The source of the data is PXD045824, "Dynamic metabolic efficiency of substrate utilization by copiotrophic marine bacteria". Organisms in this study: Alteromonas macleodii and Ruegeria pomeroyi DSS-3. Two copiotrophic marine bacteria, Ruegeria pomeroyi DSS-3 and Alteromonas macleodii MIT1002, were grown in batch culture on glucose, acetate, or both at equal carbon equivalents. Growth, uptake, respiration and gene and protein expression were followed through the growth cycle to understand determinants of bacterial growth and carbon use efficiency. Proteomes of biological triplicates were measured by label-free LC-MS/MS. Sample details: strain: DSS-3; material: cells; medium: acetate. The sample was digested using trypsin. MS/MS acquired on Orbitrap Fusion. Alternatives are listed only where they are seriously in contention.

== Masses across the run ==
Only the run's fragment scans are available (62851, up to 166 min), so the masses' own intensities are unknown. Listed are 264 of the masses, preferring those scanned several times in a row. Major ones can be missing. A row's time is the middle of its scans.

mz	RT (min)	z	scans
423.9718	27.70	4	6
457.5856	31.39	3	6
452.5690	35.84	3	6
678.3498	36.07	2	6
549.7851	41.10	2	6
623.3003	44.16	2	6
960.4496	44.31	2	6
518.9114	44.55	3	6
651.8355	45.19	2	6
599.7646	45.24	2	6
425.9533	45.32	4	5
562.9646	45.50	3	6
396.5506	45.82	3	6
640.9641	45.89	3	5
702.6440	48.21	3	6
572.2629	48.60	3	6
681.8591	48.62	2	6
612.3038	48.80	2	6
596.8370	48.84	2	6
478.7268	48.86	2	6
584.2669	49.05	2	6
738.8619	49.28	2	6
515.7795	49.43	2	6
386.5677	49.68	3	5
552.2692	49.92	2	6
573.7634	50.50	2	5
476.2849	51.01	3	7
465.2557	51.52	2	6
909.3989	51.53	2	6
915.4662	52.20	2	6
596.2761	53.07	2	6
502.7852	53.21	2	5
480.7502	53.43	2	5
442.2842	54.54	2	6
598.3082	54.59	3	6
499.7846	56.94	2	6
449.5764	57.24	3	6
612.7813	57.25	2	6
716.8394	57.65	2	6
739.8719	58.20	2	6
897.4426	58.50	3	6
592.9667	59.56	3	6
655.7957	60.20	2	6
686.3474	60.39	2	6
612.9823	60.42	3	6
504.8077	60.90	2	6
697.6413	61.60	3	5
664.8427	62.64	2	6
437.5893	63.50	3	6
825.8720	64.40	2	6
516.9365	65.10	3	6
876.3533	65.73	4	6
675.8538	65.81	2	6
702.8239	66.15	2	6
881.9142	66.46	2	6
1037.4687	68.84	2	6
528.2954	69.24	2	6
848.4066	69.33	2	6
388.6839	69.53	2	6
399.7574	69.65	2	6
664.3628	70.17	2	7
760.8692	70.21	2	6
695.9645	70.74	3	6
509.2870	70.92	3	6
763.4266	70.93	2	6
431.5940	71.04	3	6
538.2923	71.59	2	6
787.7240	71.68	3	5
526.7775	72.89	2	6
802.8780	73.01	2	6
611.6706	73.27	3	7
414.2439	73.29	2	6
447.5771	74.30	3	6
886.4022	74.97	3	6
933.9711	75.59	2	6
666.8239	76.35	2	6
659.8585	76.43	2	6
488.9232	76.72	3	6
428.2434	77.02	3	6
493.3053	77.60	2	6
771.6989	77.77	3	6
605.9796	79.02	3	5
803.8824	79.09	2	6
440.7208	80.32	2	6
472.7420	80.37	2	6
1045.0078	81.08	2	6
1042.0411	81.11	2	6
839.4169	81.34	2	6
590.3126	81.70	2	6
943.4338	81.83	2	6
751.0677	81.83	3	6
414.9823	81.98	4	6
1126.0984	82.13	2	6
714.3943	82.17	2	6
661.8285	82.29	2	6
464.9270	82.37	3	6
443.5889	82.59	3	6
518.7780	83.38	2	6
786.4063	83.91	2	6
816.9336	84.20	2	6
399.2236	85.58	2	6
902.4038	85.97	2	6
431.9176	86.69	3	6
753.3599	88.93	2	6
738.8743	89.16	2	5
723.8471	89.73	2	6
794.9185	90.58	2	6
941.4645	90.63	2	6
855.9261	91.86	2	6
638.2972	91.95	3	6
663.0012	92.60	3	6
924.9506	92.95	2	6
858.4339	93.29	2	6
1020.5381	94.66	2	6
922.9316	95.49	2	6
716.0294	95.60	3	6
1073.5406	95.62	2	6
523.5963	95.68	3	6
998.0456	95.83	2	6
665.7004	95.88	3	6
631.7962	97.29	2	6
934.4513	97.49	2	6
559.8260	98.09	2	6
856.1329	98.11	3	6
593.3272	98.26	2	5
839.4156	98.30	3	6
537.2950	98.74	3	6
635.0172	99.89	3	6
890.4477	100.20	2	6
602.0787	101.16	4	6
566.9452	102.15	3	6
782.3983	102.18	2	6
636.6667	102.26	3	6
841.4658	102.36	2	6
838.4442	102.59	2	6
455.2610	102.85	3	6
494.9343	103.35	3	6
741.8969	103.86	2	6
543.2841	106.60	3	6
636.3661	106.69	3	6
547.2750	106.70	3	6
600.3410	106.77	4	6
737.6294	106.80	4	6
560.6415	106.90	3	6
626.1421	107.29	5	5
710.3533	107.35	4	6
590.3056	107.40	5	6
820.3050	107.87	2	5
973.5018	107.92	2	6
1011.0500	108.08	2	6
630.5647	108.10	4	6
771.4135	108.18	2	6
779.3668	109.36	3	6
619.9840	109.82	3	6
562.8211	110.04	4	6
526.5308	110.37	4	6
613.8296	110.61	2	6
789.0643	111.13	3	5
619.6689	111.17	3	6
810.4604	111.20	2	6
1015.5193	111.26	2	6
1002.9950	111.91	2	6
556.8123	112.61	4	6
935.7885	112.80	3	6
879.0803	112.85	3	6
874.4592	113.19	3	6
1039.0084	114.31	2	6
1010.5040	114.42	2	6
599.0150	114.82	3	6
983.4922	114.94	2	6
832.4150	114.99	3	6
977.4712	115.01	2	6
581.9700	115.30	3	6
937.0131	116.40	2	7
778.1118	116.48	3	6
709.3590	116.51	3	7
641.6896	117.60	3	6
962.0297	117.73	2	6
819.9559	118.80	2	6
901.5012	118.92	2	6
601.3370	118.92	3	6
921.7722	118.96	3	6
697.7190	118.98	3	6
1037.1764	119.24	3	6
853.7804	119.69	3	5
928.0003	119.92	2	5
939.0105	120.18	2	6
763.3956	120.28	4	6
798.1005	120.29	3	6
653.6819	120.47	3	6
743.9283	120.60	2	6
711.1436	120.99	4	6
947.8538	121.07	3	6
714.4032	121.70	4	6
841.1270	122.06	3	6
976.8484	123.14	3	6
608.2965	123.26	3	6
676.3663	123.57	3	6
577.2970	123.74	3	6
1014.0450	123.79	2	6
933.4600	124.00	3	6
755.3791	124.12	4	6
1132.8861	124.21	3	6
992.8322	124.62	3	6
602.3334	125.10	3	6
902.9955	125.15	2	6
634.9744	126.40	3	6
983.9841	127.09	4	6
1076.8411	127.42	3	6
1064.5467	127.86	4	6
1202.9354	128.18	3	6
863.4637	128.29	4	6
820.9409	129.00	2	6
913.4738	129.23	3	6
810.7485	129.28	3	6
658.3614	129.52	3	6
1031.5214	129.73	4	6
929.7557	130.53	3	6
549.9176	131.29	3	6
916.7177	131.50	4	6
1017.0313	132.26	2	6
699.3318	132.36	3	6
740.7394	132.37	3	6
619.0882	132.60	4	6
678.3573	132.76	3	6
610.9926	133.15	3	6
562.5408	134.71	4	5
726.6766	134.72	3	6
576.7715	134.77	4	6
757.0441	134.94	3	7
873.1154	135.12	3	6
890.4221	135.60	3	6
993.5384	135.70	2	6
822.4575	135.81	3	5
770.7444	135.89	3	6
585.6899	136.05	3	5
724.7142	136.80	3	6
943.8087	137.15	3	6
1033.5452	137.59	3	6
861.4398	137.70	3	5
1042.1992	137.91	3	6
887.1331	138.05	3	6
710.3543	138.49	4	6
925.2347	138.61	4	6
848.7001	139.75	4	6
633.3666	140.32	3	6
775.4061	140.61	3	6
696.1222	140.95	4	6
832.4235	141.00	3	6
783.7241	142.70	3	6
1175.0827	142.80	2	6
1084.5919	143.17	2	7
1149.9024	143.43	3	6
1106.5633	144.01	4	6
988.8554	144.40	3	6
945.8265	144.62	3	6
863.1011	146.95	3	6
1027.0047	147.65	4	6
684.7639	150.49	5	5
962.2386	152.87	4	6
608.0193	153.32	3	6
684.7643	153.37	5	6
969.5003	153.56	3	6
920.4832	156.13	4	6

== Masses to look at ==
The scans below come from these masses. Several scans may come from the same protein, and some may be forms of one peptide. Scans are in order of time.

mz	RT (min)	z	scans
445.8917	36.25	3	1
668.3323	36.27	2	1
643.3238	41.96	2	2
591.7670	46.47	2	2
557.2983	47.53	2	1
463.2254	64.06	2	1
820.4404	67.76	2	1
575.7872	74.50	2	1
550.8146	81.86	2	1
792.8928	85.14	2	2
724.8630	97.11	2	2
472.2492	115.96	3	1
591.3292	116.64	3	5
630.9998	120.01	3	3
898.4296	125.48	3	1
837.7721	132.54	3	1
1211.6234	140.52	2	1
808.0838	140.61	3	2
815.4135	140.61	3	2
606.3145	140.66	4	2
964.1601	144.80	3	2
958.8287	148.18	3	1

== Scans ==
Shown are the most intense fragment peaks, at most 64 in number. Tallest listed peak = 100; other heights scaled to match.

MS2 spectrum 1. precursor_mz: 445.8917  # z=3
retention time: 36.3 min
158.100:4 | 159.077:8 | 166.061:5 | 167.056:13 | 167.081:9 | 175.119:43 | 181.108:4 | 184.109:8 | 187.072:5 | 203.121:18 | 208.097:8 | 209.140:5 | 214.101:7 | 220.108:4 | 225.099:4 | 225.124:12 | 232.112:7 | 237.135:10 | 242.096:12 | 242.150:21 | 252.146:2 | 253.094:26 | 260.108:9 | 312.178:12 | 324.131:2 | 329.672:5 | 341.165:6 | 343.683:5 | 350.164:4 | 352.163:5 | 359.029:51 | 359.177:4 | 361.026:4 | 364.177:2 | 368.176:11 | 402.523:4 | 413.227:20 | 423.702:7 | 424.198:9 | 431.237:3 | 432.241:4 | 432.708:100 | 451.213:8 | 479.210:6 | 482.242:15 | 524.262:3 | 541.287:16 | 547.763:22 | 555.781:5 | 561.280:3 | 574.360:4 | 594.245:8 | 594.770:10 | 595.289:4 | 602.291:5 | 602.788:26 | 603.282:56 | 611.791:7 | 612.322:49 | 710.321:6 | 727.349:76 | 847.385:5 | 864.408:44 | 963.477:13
Peak labels: 175.119 -> y1 +R; 312.178 -> y2 +H; 413.227 -> y3 +T; 541.287 -> y4 +Q; 612.322 -> y5 +A; 727.349 -> y6 +D; 364.177 -> y6++; 864.408 -> y7 +H; 432.708 -> y7++; 963.477 -> y8 +V; 482.242 -> y8++; 547.763 -> y9++ +M; 611.791 -> y10++ +Q; 242.150 -> b2 +IQ; 524.262 -> y4-NH3; 710.321 -> y6-NH3; 847.385 -> y7-NH3; 423.702 -> y7-H2O++; 424.198 -> y7-NH3++; 602.788 -> y10-H2O++; 603.282 -> y10-NH3++; 225.124 -> b2-NH3; 159.077 -> DA-CO internal; 187.072 -> DA internal; 209.140 -> VH-CO internal; 225.099 -> HD-CO internal; 232.112 -> QM-CO internal; 237.135 -> VH internal; 253.094 -> HD internal; 260.108 -> QM internal; 324.131 -> HDA internal; 352.163 -> VHD internal; 359.177 -> QMV internal; 368.176 -> MVH internal
Candidates:
1) IQMVHDAQTHR - 99%

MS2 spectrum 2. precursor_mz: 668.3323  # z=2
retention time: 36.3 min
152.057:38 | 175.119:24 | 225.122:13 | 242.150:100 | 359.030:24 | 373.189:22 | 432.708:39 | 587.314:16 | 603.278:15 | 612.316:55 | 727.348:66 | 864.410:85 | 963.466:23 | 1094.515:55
The same neutral mass as scan 1, in a different charge state and at about the same time. The peaks in common include scan 1's b2, y1, y5, y6, y7, y7++ and y8.
Peak labels: 175.119 -> y1 +R; 612.316 -> y5; 727.348 -> y6 +D; 864.410 -> y7 +H; 432.708 -> y7++; 963.466 -> y8 +V; 1094.515 -> y9 +M; 242.150 -> b2 +IQ; 373.189 -> b3 +M; 603.278 -> y10-NH3++; 225.122 -> b2-NH3
Candidates:
1) IQMVHDAQTHR - 99%

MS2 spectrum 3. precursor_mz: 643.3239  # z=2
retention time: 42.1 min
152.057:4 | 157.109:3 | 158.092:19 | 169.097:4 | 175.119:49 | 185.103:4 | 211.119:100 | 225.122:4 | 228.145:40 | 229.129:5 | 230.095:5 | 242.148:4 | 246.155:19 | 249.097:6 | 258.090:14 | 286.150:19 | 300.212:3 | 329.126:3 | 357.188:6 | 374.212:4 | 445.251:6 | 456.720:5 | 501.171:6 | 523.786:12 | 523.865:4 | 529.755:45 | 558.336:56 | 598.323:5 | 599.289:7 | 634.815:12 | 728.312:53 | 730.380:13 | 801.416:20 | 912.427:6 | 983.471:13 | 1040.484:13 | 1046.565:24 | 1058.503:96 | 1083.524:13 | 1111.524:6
Peak labels: 175.119 -> y1 +R; 246.155 -> y2 +A; 374.212 -> y4 +AG; 445.251 -> y5 +A; 558.336 -> y6 +L; 730.380 -> y8 +GD; 801.416 -> y9 +A; 1058.503 -> y11 +PC(cam); 529.755 -> y11++; 228.145 -> b2 +AR; 728.312 -> b7; 912.427 -> b9 +LA; 456.720 -> b9++; 983.471 -> b10 +A; 1040.484 -> b11 +G; 1111.524 -> b12 +A; 157.109 -> y1-H2O; 158.092 -> y1-NH3; 229.129 -> y2-NH3; 286.150 -> y3-NH3; 357.188 -> y4-NH3; 599.289 -> y12-NH3++; 211.119 -> b2-NH3; 634.815 -> precursor-NH3++; 230.095 -> PC(cam)-CO internal; 258.090 -> PC(cam) internal; 329.126 -> PC(cam)A internal; 501.171 -> PC(cam)AGD internal
Candidates:
1) ARPC(cam)AGDLAAGAR - 99%

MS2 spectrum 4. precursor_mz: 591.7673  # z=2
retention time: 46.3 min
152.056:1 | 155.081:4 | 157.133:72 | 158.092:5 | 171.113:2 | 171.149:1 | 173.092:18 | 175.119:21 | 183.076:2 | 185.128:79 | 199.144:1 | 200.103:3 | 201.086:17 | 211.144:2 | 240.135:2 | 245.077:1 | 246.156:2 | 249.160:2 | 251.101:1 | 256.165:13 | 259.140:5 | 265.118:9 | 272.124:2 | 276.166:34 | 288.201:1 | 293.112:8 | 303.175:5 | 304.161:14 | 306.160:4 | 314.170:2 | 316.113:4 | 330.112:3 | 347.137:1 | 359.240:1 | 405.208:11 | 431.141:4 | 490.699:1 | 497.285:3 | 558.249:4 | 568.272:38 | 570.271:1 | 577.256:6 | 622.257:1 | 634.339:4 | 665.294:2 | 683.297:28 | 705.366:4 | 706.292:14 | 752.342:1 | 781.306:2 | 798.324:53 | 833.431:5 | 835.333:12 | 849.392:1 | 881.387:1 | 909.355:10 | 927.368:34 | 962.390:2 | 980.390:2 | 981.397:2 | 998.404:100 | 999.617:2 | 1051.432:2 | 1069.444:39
Peak labels: 175.119 -> y1 +R; 276.166 -> y2 +T; 405.208 -> y3 +E; 568.272 -> y4 +Y; 683.297 -> y5 +D; 798.324 -> y6 +D; 927.368 -> y7 +E; 998.404 -> y8 +A; 1069.444 -> y9 +A; 185.128 -> b2 +LA; 256.165 -> b3 +A; 158.092 -> y1-NH3; 259.140 -> y2-NH3; 665.294 -> y5-H2O; 781.306 -> y6-NH3; 909.355 -> y7-H2O; 980.390 -> y8-H2O; 490.699 -> y8-H2O++; 1051.432 -> y9-H2O; 157.133 -> a2; 173.092 -> AE-CO internal; 183.076 -> AE-H2O internal; 201.086 -> AE internal; 245.077 -> ED internal; 265.118 -> YE-CO internal; 272.124 -> AAE internal; 293.112 -> YE internal; 316.113 -> AED internal; 431.141 -> AEDD internal; 981.397 -> y8-H2O isotope
Candidates:
1) LAAEDDYETR - 99%

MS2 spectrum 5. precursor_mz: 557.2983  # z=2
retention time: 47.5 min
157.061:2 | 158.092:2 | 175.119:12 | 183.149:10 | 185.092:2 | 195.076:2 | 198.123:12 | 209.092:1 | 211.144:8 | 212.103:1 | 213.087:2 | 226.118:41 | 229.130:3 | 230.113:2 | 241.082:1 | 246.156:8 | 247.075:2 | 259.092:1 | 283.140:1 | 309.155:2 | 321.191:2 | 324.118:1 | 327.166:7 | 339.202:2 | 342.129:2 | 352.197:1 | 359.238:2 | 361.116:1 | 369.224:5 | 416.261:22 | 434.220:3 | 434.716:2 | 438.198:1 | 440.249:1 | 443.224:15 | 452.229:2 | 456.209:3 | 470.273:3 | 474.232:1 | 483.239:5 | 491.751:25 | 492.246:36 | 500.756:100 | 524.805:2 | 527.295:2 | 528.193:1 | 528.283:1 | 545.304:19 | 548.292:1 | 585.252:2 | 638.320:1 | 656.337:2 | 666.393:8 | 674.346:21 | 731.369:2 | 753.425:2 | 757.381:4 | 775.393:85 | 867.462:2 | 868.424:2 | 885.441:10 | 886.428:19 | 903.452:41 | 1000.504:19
Peak labels: 175.119 -> y1 +R; 246.156 -> y2 +A; 359.238 -> y3 +I; 416.261 -> y4 +G; 545.304 -> y5 +E; 674.346 -> y6 +E; 775.393 -> y7 +T; 903.452 -> y8 +Q; 452.229 -> y8++; 1000.504 -> y9 +P; 500.756 -> y9++; 211.144 -> b2 +IP; 339.202 -> b3 +Q; 440.249 -> b4 +T; 158.092 -> y1-NH3; 229.130 -> y2-NH3; 527.295 -> y5-H2O; 656.337 -> y6-H2O; 757.381 -> y7-H2O; 885.441 -> y8-H2O; 886.428 -> y8-NH3; 443.224 -> y8-H2O++; 491.751 -> y9-H2O++; 492.246 -> y9-NH3++; 321.191 -> b3-H2O; 183.149 -> a2; 548.292 -> precursor-H2O++; 198.123 -> PQ-CO internal; 212.103 -> QT-H2O internal; 226.118 -> PQ internal; 230.113 -> QT internal; 241.082 -> EE-H2O internal; 259.092 -> EE internal; 309.155 -> PQT-H2O internal; 327.166 -> PQT internal; 456.209 -> PQTE internal; 585.252 -> PQTEE internal
Candidates:
1) IPQTEEGIAR - 99%

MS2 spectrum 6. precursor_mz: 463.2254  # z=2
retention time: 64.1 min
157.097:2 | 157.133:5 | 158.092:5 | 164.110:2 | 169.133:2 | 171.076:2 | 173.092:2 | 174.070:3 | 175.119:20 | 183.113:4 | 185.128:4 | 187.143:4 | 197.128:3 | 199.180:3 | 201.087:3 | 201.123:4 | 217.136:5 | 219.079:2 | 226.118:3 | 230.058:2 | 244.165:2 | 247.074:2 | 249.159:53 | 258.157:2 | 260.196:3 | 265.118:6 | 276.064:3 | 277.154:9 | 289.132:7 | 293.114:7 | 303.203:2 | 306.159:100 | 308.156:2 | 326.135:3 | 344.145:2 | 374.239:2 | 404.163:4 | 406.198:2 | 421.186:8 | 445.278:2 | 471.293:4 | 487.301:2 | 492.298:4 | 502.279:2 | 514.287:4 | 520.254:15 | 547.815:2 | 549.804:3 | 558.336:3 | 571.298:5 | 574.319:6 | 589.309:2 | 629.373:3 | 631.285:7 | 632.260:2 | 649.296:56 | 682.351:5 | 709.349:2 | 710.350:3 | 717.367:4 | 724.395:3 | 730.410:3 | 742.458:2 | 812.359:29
Peak labels: 175.119 -> y1 +R; 306.159 -> y2 +M; 421.186 -> y3 +D; 520.254 -> y4 +V; 649.296 -> y5 +E; 812.359 -> y6 +Y; 277.154 -> b2 +LY; 406.198 -> b3 +E; 158.092 -> y1-NH3; 289.132 -> y2-NH3; 404.163 -> y3-NH3; 631.285 -> y5-H2O; 249.159 -> a2; 219.079 -> DM-CO internal; 247.074 -> DM internal; 265.118 -> YE-CO internal; 293.114 -> YE internal; 326.135 -> EVD-H2O internal; 344.145 -> EVD internal
Candidates:
1) LYEVDMR - 99%

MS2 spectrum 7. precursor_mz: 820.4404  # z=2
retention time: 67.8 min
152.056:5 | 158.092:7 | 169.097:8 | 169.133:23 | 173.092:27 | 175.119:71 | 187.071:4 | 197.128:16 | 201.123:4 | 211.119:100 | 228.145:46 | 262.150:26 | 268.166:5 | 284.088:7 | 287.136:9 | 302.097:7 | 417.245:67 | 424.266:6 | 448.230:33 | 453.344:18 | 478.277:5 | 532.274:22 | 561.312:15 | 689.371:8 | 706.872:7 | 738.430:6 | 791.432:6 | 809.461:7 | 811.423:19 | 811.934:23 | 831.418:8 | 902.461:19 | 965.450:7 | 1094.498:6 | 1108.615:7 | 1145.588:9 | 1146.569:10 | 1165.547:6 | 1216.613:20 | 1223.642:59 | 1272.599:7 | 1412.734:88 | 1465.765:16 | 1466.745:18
Peak labels: 175.119 -> y1 +R; 417.245 -> y3 +IE; 532.274 -> y4 +D; 831.418 -> y7 +LGE; 902.461 -> y8 +A; 1145.588 -> y11 +GSV; 1216.613 -> y12 +A; 1412.734 -> y14 +PV; 706.872 -> y14++; 228.145 -> b2 +AR; 424.266 -> b4 +PV; 738.430 -> b8; 809.461 -> b9 +A; 1108.615 -> b12 +LGE; 1223.642 -> b13 +D; 1465.765 -> b15 +IE; 158.092 -> y1-NH3; 287.136 -> y2-NH3; 211.119 -> b2-NH3; 478.277 -> b5-NH3; 811.423 -> precursor-H2O++; 811.934 -> precursor-NH3++; 169.133 -> PV-CO internal; 187.071 -> GE internal; 197.128 -> PV internal; 268.166 -> PVA internal; 284.088 -> GED-H2O internal; 302.097 -> GED internal
Candidates:
1) ARPVAGSVALGEDIER - 99%

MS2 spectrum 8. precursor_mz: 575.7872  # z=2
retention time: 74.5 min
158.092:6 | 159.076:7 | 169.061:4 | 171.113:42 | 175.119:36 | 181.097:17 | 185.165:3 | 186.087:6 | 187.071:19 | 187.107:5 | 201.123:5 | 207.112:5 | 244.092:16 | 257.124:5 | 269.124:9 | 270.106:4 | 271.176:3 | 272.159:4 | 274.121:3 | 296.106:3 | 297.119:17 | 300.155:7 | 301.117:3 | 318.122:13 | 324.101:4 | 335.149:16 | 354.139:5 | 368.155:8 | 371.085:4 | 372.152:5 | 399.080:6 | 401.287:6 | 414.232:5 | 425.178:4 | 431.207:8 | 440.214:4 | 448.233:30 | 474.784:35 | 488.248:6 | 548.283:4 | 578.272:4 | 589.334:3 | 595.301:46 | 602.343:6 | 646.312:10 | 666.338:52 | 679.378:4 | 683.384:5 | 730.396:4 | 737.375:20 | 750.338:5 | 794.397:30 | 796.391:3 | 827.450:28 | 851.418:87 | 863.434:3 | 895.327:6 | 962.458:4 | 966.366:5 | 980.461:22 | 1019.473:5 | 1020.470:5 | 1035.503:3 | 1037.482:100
Peak labels: 175.119 -> y1 +R; 335.149 -> y2 +C(cam); 448.233 -> y3 +L; 595.301 -> y4 +F; 666.338 -> y5 +A; 737.375 -> y6 +A; 794.397 -> y7 +G; 851.418 -> y8 +G; 980.461 -> y9 +E; 1037.482 -> y10 +G; 171.113 -> b2 +IG; 300.155 -> b3 +E; 158.092 -> y1-NH3; 318.122 -> y2-NH3; 431.207 -> y3-NH3; 578.272 -> y4-NH3; 962.458 -> y9-H2O; 1019.473 -> y10-H2O; 272.159 -> a3; 159.076 -> GE-CO internal; 169.061 -> GE-H2O internal; 186.087 -> GGA internal; 187.071 -> GE internal; 244.092 -> GEG internal; 257.124 -> GGAA internal; 274.121 -> LC(cam) internal; 1020.470 -> y10-H2O isotope
Candidates:
1) IGEGGAAFLC(cam)R - 99%

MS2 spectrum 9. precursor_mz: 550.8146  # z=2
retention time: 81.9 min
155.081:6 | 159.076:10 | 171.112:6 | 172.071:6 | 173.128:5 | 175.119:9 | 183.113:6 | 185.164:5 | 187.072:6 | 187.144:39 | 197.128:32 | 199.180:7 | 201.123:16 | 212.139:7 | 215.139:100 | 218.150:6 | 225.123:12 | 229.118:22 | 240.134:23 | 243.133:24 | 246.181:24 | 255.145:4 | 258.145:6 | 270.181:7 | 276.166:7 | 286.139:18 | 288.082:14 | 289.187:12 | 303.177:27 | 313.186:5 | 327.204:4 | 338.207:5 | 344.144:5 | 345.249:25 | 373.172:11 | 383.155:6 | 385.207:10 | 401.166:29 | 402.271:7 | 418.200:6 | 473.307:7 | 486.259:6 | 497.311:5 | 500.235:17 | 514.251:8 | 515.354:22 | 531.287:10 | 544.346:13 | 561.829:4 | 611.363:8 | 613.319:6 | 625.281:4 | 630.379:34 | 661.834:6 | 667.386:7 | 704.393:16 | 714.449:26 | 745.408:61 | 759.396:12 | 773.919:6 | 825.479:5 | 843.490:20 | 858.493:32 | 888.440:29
Peak labels: 218.150 -> y2 +AK; 289.187 -> y3 +A; 402.271 -> y4 +L; 473.307 -> y5 +A; 544.346 -> y6 +A; 714.449 -> y8 +GL; 843.490 -> y9 +E; 159.076 -> b2 +GT; 258.145 -> b3 +V; 201.123 -> y2-NH3; 825.479 -> y9-H2O; 240.134 -> b3-H2O
Candidates:
1) GTVEGLAALAAK - 90%
Another precursor seems to contribute: ELLDDGIVVK (2+, m/z 550.81): 243.133 -> b2; 246.181 -> y2; 345.249 -> y3; 515.354 -> y5; 630.379 -> y6; 745.408 -> y7; 858.493 -> y8

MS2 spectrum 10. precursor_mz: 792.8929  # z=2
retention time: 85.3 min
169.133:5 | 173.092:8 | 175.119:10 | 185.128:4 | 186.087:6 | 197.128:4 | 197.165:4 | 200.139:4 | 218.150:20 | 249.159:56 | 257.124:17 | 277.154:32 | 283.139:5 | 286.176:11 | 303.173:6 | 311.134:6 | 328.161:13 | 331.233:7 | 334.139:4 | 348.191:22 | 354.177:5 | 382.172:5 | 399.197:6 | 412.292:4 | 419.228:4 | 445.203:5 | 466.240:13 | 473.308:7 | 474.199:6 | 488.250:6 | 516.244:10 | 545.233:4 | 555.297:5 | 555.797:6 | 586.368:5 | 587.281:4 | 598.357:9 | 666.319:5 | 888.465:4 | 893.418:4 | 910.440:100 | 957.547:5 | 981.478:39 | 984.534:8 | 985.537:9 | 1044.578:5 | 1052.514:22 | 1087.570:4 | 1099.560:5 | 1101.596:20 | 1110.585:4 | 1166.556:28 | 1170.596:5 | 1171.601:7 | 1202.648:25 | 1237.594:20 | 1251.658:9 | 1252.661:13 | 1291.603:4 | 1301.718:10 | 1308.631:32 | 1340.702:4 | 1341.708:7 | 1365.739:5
Peak labels: 175.119 -> y1 +R; 303.173 -> y3 +GA; 466.240 -> y4 +Y; 666.319 -> y6 +AE; 910.440 -> y8 +PF; 981.478 -> y9 +A; 1052.514 -> y10 +A; 1166.556 -> y11 +N; 1237.594 -> y12 +A; 1308.631 -> y13 +A; 277.154 -> b2 +YI; 348.191 -> b3 +A; 419.228 -> b4 +A; 893.418 -> y8-NH3; 1291.603 -> y13-NH3; 516.244 -> b5-NH3; 587.281 -> b6-NH3; 249.159 -> a2; 185.128 -> IA internal; 186.087 -> AN internal; 257.124 -> AAN internal; 328.161 -> AANA internal; 354.177 -> NAAP internal
Candidates:
1) YIAANAAPFAEYGAR - 99%
Another precursor seems to contribute: KLGLADGPELDAAIAK (2+, m/z 791.44): 218.150 -> y2; 331.233 -> y3; 412.292 -> b4; 473.308 -> y5; 598.357 -> b6; 984.534 -> y10; 1099.560 -> y11; 1170.596 -> y12; 1251.658 -> b13; 1340.702 -> y14

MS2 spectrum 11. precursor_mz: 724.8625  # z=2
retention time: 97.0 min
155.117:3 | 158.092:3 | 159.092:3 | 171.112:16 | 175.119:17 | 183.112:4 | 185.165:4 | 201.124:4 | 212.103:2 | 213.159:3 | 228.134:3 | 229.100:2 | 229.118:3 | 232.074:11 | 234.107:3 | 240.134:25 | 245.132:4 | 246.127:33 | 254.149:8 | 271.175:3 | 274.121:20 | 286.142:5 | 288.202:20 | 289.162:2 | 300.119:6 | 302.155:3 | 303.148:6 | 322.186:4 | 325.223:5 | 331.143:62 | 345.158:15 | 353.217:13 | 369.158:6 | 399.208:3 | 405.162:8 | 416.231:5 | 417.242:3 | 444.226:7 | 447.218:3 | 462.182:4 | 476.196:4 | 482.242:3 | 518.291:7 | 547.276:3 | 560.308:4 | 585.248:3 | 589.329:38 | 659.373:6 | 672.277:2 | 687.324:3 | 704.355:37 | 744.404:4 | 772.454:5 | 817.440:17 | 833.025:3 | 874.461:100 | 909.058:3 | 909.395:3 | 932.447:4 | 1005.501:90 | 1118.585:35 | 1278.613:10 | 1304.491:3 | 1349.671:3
Peak labels: 175.119 -> y1 +R; 288.202 -> y2 +L; 417.242 -> y3 +E; 518.291 -> y4 +T; 589.329 -> y5 +A; 704.355 -> y6 +D; 817.440 -> y7 +I; 874.461 -> y8 +G; 1005.501 -> y9 +M; 1118.585 -> y10 +L; 1278.613 -> y11 +C(cam); 171.112 -> b2 +VA; 331.143 -> b3 +C(cam); 444.226 -> b4 +L; 158.092 -> y1-NH3; 271.175 -> y2-NH3; 687.324 -> y6-NH3; 303.148 -> a3; 416.231 -> a4; 201.124 -> ID-CO internal; 229.118 -> ID internal; 232.074 -> AC(cam) internal; 245.132 -> LM internal; 246.127 -> C(cam)L-CO internal; 274.121 -> C(cam)L internal; 286.142 -> GID internal; 302.155 -> LMG internal; 345.158 -> AC(cam)L internal; 405.162 -> C(cam)LM internal; 462.182 -> C(cam)LMG internal; 476.196 -> AC(cam)LM internal
Candidates:
1) VAC(cam)LMGIDATELR - 99%

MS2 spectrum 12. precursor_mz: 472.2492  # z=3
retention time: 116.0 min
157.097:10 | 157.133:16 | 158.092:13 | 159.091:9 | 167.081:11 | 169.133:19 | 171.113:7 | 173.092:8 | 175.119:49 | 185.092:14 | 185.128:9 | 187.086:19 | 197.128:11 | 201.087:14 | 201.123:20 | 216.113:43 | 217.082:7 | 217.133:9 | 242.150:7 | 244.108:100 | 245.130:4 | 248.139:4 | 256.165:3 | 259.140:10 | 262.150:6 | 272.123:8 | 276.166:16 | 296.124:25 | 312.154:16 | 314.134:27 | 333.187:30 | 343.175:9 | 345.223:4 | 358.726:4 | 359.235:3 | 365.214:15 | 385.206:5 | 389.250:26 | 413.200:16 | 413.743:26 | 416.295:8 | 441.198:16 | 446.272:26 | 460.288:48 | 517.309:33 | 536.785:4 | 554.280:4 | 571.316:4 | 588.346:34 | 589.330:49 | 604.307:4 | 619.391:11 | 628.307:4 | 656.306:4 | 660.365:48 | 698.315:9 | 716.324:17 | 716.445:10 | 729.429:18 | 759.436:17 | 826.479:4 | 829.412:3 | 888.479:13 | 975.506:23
Peak labels: 175.119 -> y1 +R; 276.166 -> y2 +T; 389.250 -> y3 +L; 460.288 -> y4 +A; 589.330 -> y5 +E; 660.365 -> y6 +A; 759.436 -> y7 +V; 888.479 -> y8 +E; 975.506 -> y9 +S; 536.785 -> y10++ +P; 244.108 -> b2 +GW; 343.175 -> b3 +V; 656.306 -> b6 +PSE; 158.092 -> y1-NH3; 259.140 -> y2-NH3; 571.316 -> y5-H2O; 216.113 -> a2; 628.307 -> a6; 157.097 -> PS-CO internal; 157.133 -> AL-CO internal; 167.081 -> PS-H2O internal; 169.133 -> VP-CO internal; 171.113 -> VA internal; 173.092 -> AE-CO internal; 185.092 -> PS internal; 185.128 -> AL internal; 197.128 -> VP internal; 201.087 -> AE internal; 217.082 -> SE internal; 272.123 -> AEA internal; 296.124 -> PSE-H2O internal; 314.134 -> PSE internal; 385.206 -> AEAL internal; 413.200 -> VPSE internal; 159.091 -> imm W
Candidates:
1) GWVPSEVAEALTR - 99%

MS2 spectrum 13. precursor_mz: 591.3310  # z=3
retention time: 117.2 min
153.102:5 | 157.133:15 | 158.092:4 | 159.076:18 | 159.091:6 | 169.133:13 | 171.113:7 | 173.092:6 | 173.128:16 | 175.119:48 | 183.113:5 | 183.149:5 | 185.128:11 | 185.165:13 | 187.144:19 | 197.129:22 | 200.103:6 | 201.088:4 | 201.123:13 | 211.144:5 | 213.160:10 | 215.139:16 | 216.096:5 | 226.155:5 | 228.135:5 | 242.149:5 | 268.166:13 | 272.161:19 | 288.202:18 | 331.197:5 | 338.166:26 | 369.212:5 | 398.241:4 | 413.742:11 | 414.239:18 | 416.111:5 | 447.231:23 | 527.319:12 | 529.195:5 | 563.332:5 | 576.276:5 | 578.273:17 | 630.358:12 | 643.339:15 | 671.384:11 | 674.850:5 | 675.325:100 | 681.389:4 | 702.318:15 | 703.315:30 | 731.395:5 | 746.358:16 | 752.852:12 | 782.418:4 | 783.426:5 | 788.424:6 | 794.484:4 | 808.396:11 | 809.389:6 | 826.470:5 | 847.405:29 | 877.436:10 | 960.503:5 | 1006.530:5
Peak labels: 175.119 -> y1 +R; 447.231 -> y4 +SQG; 578.273 -> y5 +M; 675.325 -> y6 +P; 338.166 -> y6++; 746.358 -> y7 +A; 847.405 -> y8 +T; 960.503 -> y9 +L; 215.139 -> b2 +LT; 414.239 -> b4 +QA; 527.319 -> b5 +L; 158.092 -> y1-NH3; 197.129 -> b2-H2O; 794.484 -> b8-H2O; 187.144 -> a2; 157.133 -> AL-CO internal; 173.092 -> TA internal; 185.128 -> AL internal; 200.103 -> QA internal; 216.096 -> SQ internal
Candidates:
1) LTQALITALTAPMSQGR - 99%

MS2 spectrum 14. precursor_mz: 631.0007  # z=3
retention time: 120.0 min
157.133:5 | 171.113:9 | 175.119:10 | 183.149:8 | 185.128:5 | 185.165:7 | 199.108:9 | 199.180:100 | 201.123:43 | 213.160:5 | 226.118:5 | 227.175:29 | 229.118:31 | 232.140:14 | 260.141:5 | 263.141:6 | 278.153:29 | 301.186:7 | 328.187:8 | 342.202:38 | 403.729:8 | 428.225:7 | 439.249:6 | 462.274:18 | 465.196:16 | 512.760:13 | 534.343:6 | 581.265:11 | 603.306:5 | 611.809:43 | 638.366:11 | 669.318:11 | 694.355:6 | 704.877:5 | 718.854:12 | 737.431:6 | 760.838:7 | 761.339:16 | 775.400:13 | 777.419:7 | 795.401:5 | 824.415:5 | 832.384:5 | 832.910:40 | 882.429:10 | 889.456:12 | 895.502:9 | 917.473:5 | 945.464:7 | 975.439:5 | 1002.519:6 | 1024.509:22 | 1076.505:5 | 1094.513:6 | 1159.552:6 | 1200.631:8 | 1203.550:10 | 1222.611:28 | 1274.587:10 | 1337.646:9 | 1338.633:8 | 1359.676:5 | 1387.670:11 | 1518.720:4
Peak labels: nothing assigned
Candidates: none found

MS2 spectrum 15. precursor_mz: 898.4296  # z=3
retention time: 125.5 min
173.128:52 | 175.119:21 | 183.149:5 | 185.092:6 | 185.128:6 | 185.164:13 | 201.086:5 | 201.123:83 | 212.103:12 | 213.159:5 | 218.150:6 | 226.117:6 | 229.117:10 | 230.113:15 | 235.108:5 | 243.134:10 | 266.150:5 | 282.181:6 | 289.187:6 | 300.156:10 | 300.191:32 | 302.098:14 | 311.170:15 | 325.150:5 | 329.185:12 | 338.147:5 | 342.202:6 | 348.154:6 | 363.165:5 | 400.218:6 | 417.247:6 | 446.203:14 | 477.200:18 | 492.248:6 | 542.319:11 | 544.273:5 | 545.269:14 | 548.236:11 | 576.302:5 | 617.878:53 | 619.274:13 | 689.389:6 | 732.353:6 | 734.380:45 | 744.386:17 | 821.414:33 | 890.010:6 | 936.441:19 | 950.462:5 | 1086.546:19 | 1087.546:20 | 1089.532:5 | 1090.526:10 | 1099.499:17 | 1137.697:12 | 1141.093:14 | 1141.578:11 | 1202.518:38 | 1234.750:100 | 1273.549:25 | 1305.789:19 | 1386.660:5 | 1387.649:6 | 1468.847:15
Peak labels: 218.150 -> y2 +AK; 289.187 -> y3 +A; 417.247 -> y4 +Q; 734.380 -> y7 +PGY; 821.414 -> y8 +S; 936.441 -> y9 +D; 1099.499 -> y10 +Y; 1202.518 -> y11 +C; 1273.549 -> y12 +A; 201.123 -> b2 +TV; 300.191 -> b3 +V; 542.319 -> b5 +IE; 689.389 -> b6 +F; 400.218 -> y4-NH3; 282.181 -> b3-H2O; 173.128 -> a2; 342.202 -> VIE internal; 348.154 -> PSY internal; 363.165 -> YQA internal; 446.203 -> PGYQ internal; 477.200 -> PSYE internal; 548.236 -> PSYEA internal; 619.274 -> PSYEAA internal
Candidates:
1) TVVIEFPSYEAALACYDSPGYQAAK - 99%

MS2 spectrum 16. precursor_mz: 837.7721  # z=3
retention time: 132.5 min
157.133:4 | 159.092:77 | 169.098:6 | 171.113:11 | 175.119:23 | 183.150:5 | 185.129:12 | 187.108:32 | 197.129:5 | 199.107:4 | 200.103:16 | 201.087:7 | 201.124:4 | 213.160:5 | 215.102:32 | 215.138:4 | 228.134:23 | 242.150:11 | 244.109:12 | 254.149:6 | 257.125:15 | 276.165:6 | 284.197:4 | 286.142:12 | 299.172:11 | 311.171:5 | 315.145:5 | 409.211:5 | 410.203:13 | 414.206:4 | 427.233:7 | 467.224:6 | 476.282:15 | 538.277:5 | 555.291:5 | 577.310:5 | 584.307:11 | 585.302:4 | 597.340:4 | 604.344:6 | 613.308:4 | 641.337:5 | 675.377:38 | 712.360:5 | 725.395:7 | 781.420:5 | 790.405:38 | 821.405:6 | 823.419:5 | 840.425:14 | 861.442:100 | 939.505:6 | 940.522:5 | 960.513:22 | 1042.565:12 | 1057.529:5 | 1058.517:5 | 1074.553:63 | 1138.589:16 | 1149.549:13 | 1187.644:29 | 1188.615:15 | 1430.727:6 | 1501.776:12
Peak labels: 175.119 -> y1 +R; 276.165 -> y2 +T; 476.282 -> y4 +SL; 604.344 -> y5 +Q; 675.377 -> y6 +A; 790.405 -> y7 +D; 861.442 -> y8 +A; 960.513 -> y9 +V; 1074.553 -> y10 +N; 1187.644 -> y11 +L; 1430.727 -> y13 +GW; 1501.776 -> y14 +A; 215.102 -> b2 +DV; 286.142 -> b3 +A; 414.206 -> b4 +Q; 584.307 -> b6 +GL; 712.360 -> b7 +Q; 840.425 -> b9 +GA; 939.505 -> b10 +V; 1138.589 -> b13 +AAG; 1057.529 -> y10-NH3; 187.108 -> a2; 171.113 -> VA internal; 197.129 -> LT-H2O internal; 200.103 -> AQ internal; 201.124 -> SL internal; 215.138 -> LT internal; 228.134 -> LN internal; 242.150 -> LQ internal; 244.109 -> GW internal; 257.125 -> AQG internal; 299.172 -> VAQ internal; 315.145 -> AGW internal; 427.233 -> QGLQ internal; 159.092 -> imm W
Candidates:
1) DVAQGLQGAVAAGWLNVADAQSLTR - 99%

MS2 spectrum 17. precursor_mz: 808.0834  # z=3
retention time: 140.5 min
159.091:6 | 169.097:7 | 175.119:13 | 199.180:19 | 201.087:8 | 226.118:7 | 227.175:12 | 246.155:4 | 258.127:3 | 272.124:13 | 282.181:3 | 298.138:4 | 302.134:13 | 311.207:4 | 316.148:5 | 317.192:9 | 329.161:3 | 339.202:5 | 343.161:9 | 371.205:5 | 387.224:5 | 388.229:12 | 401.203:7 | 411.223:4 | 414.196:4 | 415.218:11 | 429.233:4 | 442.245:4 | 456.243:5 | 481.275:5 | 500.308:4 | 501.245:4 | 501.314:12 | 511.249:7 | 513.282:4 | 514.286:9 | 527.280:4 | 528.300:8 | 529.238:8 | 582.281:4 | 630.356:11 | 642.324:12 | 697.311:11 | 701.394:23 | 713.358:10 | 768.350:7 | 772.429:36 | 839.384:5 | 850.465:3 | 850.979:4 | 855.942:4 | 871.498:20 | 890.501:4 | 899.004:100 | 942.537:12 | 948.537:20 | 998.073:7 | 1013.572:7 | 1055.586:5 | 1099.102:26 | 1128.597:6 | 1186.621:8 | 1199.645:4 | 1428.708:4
Peak labels: 175.119 -> y1 +R; 246.155 -> y2 +A; 317.192 -> y3 +A; 388.229 -> y4 +A; 501.314 -> y5 +L; 630.356 -> y6 +E; 701.394 -> y7 +A; 772.429 -> y8 +A; 871.498 -> y9 +V; 942.537 -> y10 +A; 1013.572 -> y11 +A; 1128.597 -> y12 +D; 1199.645 -> y13 +A; 1428.708 -> y15 +ND; 201.087 -> b2 +AE; 272.124 -> b3 +A; 343.161 -> b4 +A; 529.238 -> b5 +W; 642.324 -> b6 +L; 713.358 -> b7 +A; 371.205 -> y4-NH3; 501.245 -> a5; 282.181 -> LAP internal; 329.161 -> AAW internal; 414.196 -> ALND internal; 442.245 -> AAWL internal; 511.249 -> PALND internal; 159.091 -> imm W
Candidates:
1) AEAAWLAPALNDADAAVAAELAAAR - 99%

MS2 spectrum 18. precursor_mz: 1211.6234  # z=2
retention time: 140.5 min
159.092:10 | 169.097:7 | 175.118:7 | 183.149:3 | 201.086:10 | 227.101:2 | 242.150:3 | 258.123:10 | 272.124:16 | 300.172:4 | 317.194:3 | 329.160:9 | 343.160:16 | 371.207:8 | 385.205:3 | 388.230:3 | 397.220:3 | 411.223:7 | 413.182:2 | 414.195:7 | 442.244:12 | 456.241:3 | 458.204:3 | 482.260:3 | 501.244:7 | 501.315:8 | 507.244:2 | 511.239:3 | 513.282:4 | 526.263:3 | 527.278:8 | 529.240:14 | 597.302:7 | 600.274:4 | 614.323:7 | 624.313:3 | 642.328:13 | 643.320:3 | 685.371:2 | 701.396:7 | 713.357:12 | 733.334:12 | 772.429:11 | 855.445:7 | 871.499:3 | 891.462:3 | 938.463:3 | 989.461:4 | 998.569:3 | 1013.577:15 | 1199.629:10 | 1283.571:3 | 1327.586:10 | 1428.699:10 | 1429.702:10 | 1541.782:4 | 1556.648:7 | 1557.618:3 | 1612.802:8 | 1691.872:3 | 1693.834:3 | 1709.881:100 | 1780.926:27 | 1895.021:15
Same neutral mass as scan 17, at another charge and at about the same time. The peaks in common include scan 17's y4, y5, y7, y8, y9, y11, y13 and y15.
Peak labels: 175.118 -> y1 +R; 317.194 -> y3 +AA; 388.230 -> y4 +A; 501.315 -> y5 +L; 701.396 -> y7 +AE; 772.429 -> y8 +A; 871.499 -> y9 +V; 1013.577 -> y11 +AA; 1199.629 -> y13 +AD; 1428.699 -> y15 +ND; 1541.782 -> y16 +L; 1612.802 -> y17 +A; 1709.881 -> y18 +P; 855.445 -> y18++; 1780.926 -> y19 +A; 201.086 -> b2 +AE; 272.124 -> b3 +A; 343.160 -> b4 +A; 529.240 -> b5 +W; 642.328 -> b6 +L; 713.357 -> b7 +A; 300.172 -> y3-NH3; 371.207 -> y4-NH3; 1691.872 -> y18-H2O; 511.239 -> b5-H2O; 624.313 -> b6-H2O; 501.244 -> a5; 169.097 -> AP internal; 242.150 -> AAV internal; 258.123 -> AW internal; 329.160 -> AAW internal; 385.205 -> AAEL internal; 414.195 -> ALND internal; 442.244 -> AAWL internal; 458.204 -> EAAW internal; 159.092 -> imm W; 1429.702 -> y15 isotope
Candidates:
1) AEAAWLAPALNDADAAVAAELAAAR - 99%

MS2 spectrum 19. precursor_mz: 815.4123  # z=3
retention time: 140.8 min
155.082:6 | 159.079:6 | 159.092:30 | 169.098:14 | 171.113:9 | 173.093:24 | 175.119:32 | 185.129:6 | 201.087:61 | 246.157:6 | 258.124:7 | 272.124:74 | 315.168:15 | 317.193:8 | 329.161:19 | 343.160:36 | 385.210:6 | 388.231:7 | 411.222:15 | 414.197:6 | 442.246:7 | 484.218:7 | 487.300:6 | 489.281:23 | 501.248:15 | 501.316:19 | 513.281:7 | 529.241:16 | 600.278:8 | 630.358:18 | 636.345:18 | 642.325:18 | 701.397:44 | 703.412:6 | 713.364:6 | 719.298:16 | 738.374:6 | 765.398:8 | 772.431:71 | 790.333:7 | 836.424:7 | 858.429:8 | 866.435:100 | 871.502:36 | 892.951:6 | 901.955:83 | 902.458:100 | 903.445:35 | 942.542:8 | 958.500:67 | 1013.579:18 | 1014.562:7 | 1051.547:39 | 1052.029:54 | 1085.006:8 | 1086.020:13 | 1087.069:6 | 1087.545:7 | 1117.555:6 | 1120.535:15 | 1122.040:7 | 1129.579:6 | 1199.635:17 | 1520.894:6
Against scan 18, this peptide measures about 21.98 Da heavier. Shared peaks include scan 18's y3, y4, y5, y7, y8, y9, y11 and y13. Moved by the same mass, divided by the ion's charge: scan 18's y18++ to 866.435.
Peak labels: 175.119 -> y1 +R; 246.157 -> y2 +A; 317.193 -> y3 +A; 388.231 -> y4 +A; 501.316 -> y5 +L; 630.358 -> y6 +E; 701.397 -> y7 +A; 772.431 -> y8 +A; 871.502 -> y9 +V; 942.542 -> y10 +A; 1013.579 -> y11 +A; 1199.635 -> y13 +AD; 866.435 -> y18++; 901.955 -> y19++ +A; 958.500 -> y20++ +L; 1051.547 -> y21++ +W; 201.087 -> b2 +AE; 272.124 -> b3 +A; 343.160 -> b4 +A; 529.241 -> b5 +W; 642.325 -> b6 +L; 713.364 -> b7 +A; 892.951 -> y19-H2O++; 173.093 -> a2; 315.168 -> a4; 501.248 -> a5; 169.098 -> AP internal; 171.113 -> AV internal; 185.129 -> LA internal; 258.124 -> AW internal; 329.161 -> AAW internal; 385.210 -> AAEL internal; 442.246 -> AAWL internal; 159.092 -> imm W; 902.458 -> y19++ isotope
Candidates:
1) AEAAWLAPALNDADAAVAAELAAAR with a sodium ion in place of a proton (+21.982 Da); the site is not settled - 90%

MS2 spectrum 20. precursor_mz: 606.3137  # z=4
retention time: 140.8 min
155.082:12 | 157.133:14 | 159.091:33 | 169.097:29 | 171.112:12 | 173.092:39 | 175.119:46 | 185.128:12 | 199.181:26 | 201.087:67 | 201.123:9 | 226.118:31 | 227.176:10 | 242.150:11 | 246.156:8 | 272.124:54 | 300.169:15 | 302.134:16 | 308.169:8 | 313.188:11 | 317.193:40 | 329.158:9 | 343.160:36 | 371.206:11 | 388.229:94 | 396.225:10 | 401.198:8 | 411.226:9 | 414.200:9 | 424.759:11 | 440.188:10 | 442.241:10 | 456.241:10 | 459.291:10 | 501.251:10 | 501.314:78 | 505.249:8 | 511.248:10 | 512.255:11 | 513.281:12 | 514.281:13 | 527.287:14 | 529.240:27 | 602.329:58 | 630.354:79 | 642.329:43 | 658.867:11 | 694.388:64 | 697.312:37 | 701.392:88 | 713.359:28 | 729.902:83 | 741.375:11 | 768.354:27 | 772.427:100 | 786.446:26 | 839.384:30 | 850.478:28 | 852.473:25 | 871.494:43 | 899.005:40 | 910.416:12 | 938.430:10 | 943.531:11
The same neutral mass as scan 17, in a different charge state and at about the same time. Recurring here: that scan's y2, y3, y4, y5, y6, y7, y8 and y9.
Peak labels: 175.119 -> y1 +R; 246.156 -> y2 +A; 317.193 -> y3 +A; 388.229 -> y4 +A; 501.314 -> y5 +L; 630.354 -> y6 +E; 701.392 -> y7 +A; 772.427 -> y8 +A; 871.494 -> y9 +V; 201.087 -> b2 +AE; 272.124 -> b3 +A; 343.160 -> b4 +A; 529.240 -> b5 +W; 642.329 -> b6 +L; 713.359 -> b7 +A; 300.169 -> y3-NH3; 371.206 -> y4-NH3; 173.092 -> a2; 157.133 -> LA-CO internal; 169.097 -> AP internal; 171.112 -> AV internal; 185.128 -> LA internal; 242.150 -> AAV internal; 313.188 -> AAVA internal; 329.158 -> AAW internal; 396.225 -> PALN internal; 414.200 -> ALND internal; 442.241 -> AAWL internal; 511.248 -> PALND internal; 159.091 -> imm W
Candidates:
1) AEAAWLAPALNDADAAVAAELAAAR - 99%

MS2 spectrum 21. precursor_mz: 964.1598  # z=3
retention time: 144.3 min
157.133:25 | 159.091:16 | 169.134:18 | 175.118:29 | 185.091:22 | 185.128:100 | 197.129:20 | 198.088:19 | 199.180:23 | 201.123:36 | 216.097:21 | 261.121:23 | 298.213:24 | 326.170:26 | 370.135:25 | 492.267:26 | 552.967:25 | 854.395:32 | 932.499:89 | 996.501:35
Peak labels: 175.118 -> y1 +R; 492.267 -> y4 +GLM(ox); 996.501 -> y8; 185.128 -> b2 +AL; 298.213 -> b3 +L; 932.499 -> y8-CH4SO; 157.133 -> a2; 198.088 -> GTG-H2O internal; 216.097 -> GTG internal; 326.170 -> LPD internal
Candidates:
1) ALLPDLGGDLADLVAGTGGTSPYLMGLM(ox)R - 40%
2) ALLPDLGGDLADLVAGTGGTSPYLM(ox)GLMR - 20%
3) none of these - 40%
Positional isomers that this scan does not fully resolve.

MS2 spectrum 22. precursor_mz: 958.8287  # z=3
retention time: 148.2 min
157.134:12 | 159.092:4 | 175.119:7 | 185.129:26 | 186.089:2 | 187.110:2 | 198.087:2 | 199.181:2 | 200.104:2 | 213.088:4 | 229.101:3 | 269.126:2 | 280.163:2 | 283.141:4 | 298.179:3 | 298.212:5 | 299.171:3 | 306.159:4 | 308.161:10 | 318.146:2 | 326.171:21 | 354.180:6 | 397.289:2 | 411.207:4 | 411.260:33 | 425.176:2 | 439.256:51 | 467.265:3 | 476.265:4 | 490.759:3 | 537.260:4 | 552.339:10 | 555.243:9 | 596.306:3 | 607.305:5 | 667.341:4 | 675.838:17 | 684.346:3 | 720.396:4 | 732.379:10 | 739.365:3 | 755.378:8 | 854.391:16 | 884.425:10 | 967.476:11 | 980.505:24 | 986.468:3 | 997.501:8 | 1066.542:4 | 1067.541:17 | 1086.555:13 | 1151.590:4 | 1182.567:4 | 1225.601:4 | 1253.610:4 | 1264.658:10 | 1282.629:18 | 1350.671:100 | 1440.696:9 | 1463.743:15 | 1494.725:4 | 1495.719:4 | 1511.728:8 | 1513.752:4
Peak labels: 175.119 -> y1 +R; 306.159 -> y2 +M; 476.265 -> y4 +GL; 607.305 -> y5 +M; 720.396 -> y6 +L; 980.505 -> y8 +PY; 490.759 -> y8++; 1067.541 -> y9 +S; 1225.601 -> y11 +GT; 1282.629 -> y12 +G; 1440.696 -> y14 +GT; 1511.728 -> y15 +A; 185.129 -> b2 +AL; 298.212 -> b3 +L; 1151.590 -> b12; 1264.658 -> b13 +L; 1494.725 -> y15-NH3; 157.134 -> a2; 326.171 -> LPD internal; 439.256 -> LLPD internal; 555.243 -> PDLGGD internal; 1495.719 -> y15-NH3 isotope
Candidates:
1) ALLPDLGGDLADLVAGTGGTSPYLMGLMR - 99%

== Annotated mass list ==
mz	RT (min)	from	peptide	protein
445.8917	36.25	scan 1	IQMVHDAQTHR	glnE
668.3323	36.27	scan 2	IQMVHDAQTHR	glnE
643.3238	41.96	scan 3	ARPC(cam)AGDLAAGAR	glnE
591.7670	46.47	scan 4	LAAEDDYETR	glnE
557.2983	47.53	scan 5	IPQTEEGIAR	glnE
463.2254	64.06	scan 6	LYEVDMR	glnE
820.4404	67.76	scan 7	ARPVAGSVALGEDIER	glnE
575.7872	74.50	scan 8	IGEGGAAFLC(cam)R	glnE
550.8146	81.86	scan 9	GTVEGLAALAAK	glnE
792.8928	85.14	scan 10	YIAANAAPFAEYGAR	DUF1330 domain-containing protein (V5UZ10)
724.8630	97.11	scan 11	VAC(cam)LMGIDATELR	glnE
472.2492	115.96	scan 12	GWVPSEVAEALTR	glnE
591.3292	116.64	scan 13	LTQALITALTAPMSQGR	glnE
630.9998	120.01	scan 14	unknown	-
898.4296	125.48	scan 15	TVVIEFPSYEAALACYDSPGYQAAK	DUF1330 domain-containing protein (V5UZ10)
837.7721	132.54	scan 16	DVAQGLQGAVAAGWLNVADAQSLTR	glnE
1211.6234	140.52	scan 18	AEAAWLAPALNDADAAVAAELAAAR	glnE
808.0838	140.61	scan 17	AEAAWLAPALNDADAAVAAELAAAR	glnE
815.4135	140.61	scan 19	AEAAWLAPALNDADAAVAAELAAAR, carrying a sodium ion in place of a proton (+21.982 Da) at an undetermined site	glnE
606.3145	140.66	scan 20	AEAAWLAPALNDADAAVAAELAAAR	glnE
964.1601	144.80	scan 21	ALLPDLGGDLADLVAGTGGTSPYLMGLM(ox)R (only a guess)	glnE, if the peptide is right
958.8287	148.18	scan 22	ALLPDLGGDLADLVAGTGGTSPYLMGLMR	glnE

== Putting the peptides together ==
- Scans 1, 2, 3, 4, 5, 6, 7, 8, 9, 11, 12, 13, 16, 17, 18, 19, 20 and 22: 14 peptides of Glutamate-ammonia ligase adenylyltransferase (glnE, Q5LQG7). These scans cover residues 24-77, 260-272, 350-374, 386-419, 576-585, 697-720, 756-771, 836-860 and 885-895 of its 933 residues. Scan 21 may belong here too.
- Scans 10 and 15: 2 peptides of DUF1330 domain-containing protein (SPO1310a, V5UZ10). These scans cover residues 21-35 and 54-78 of its 97 residues.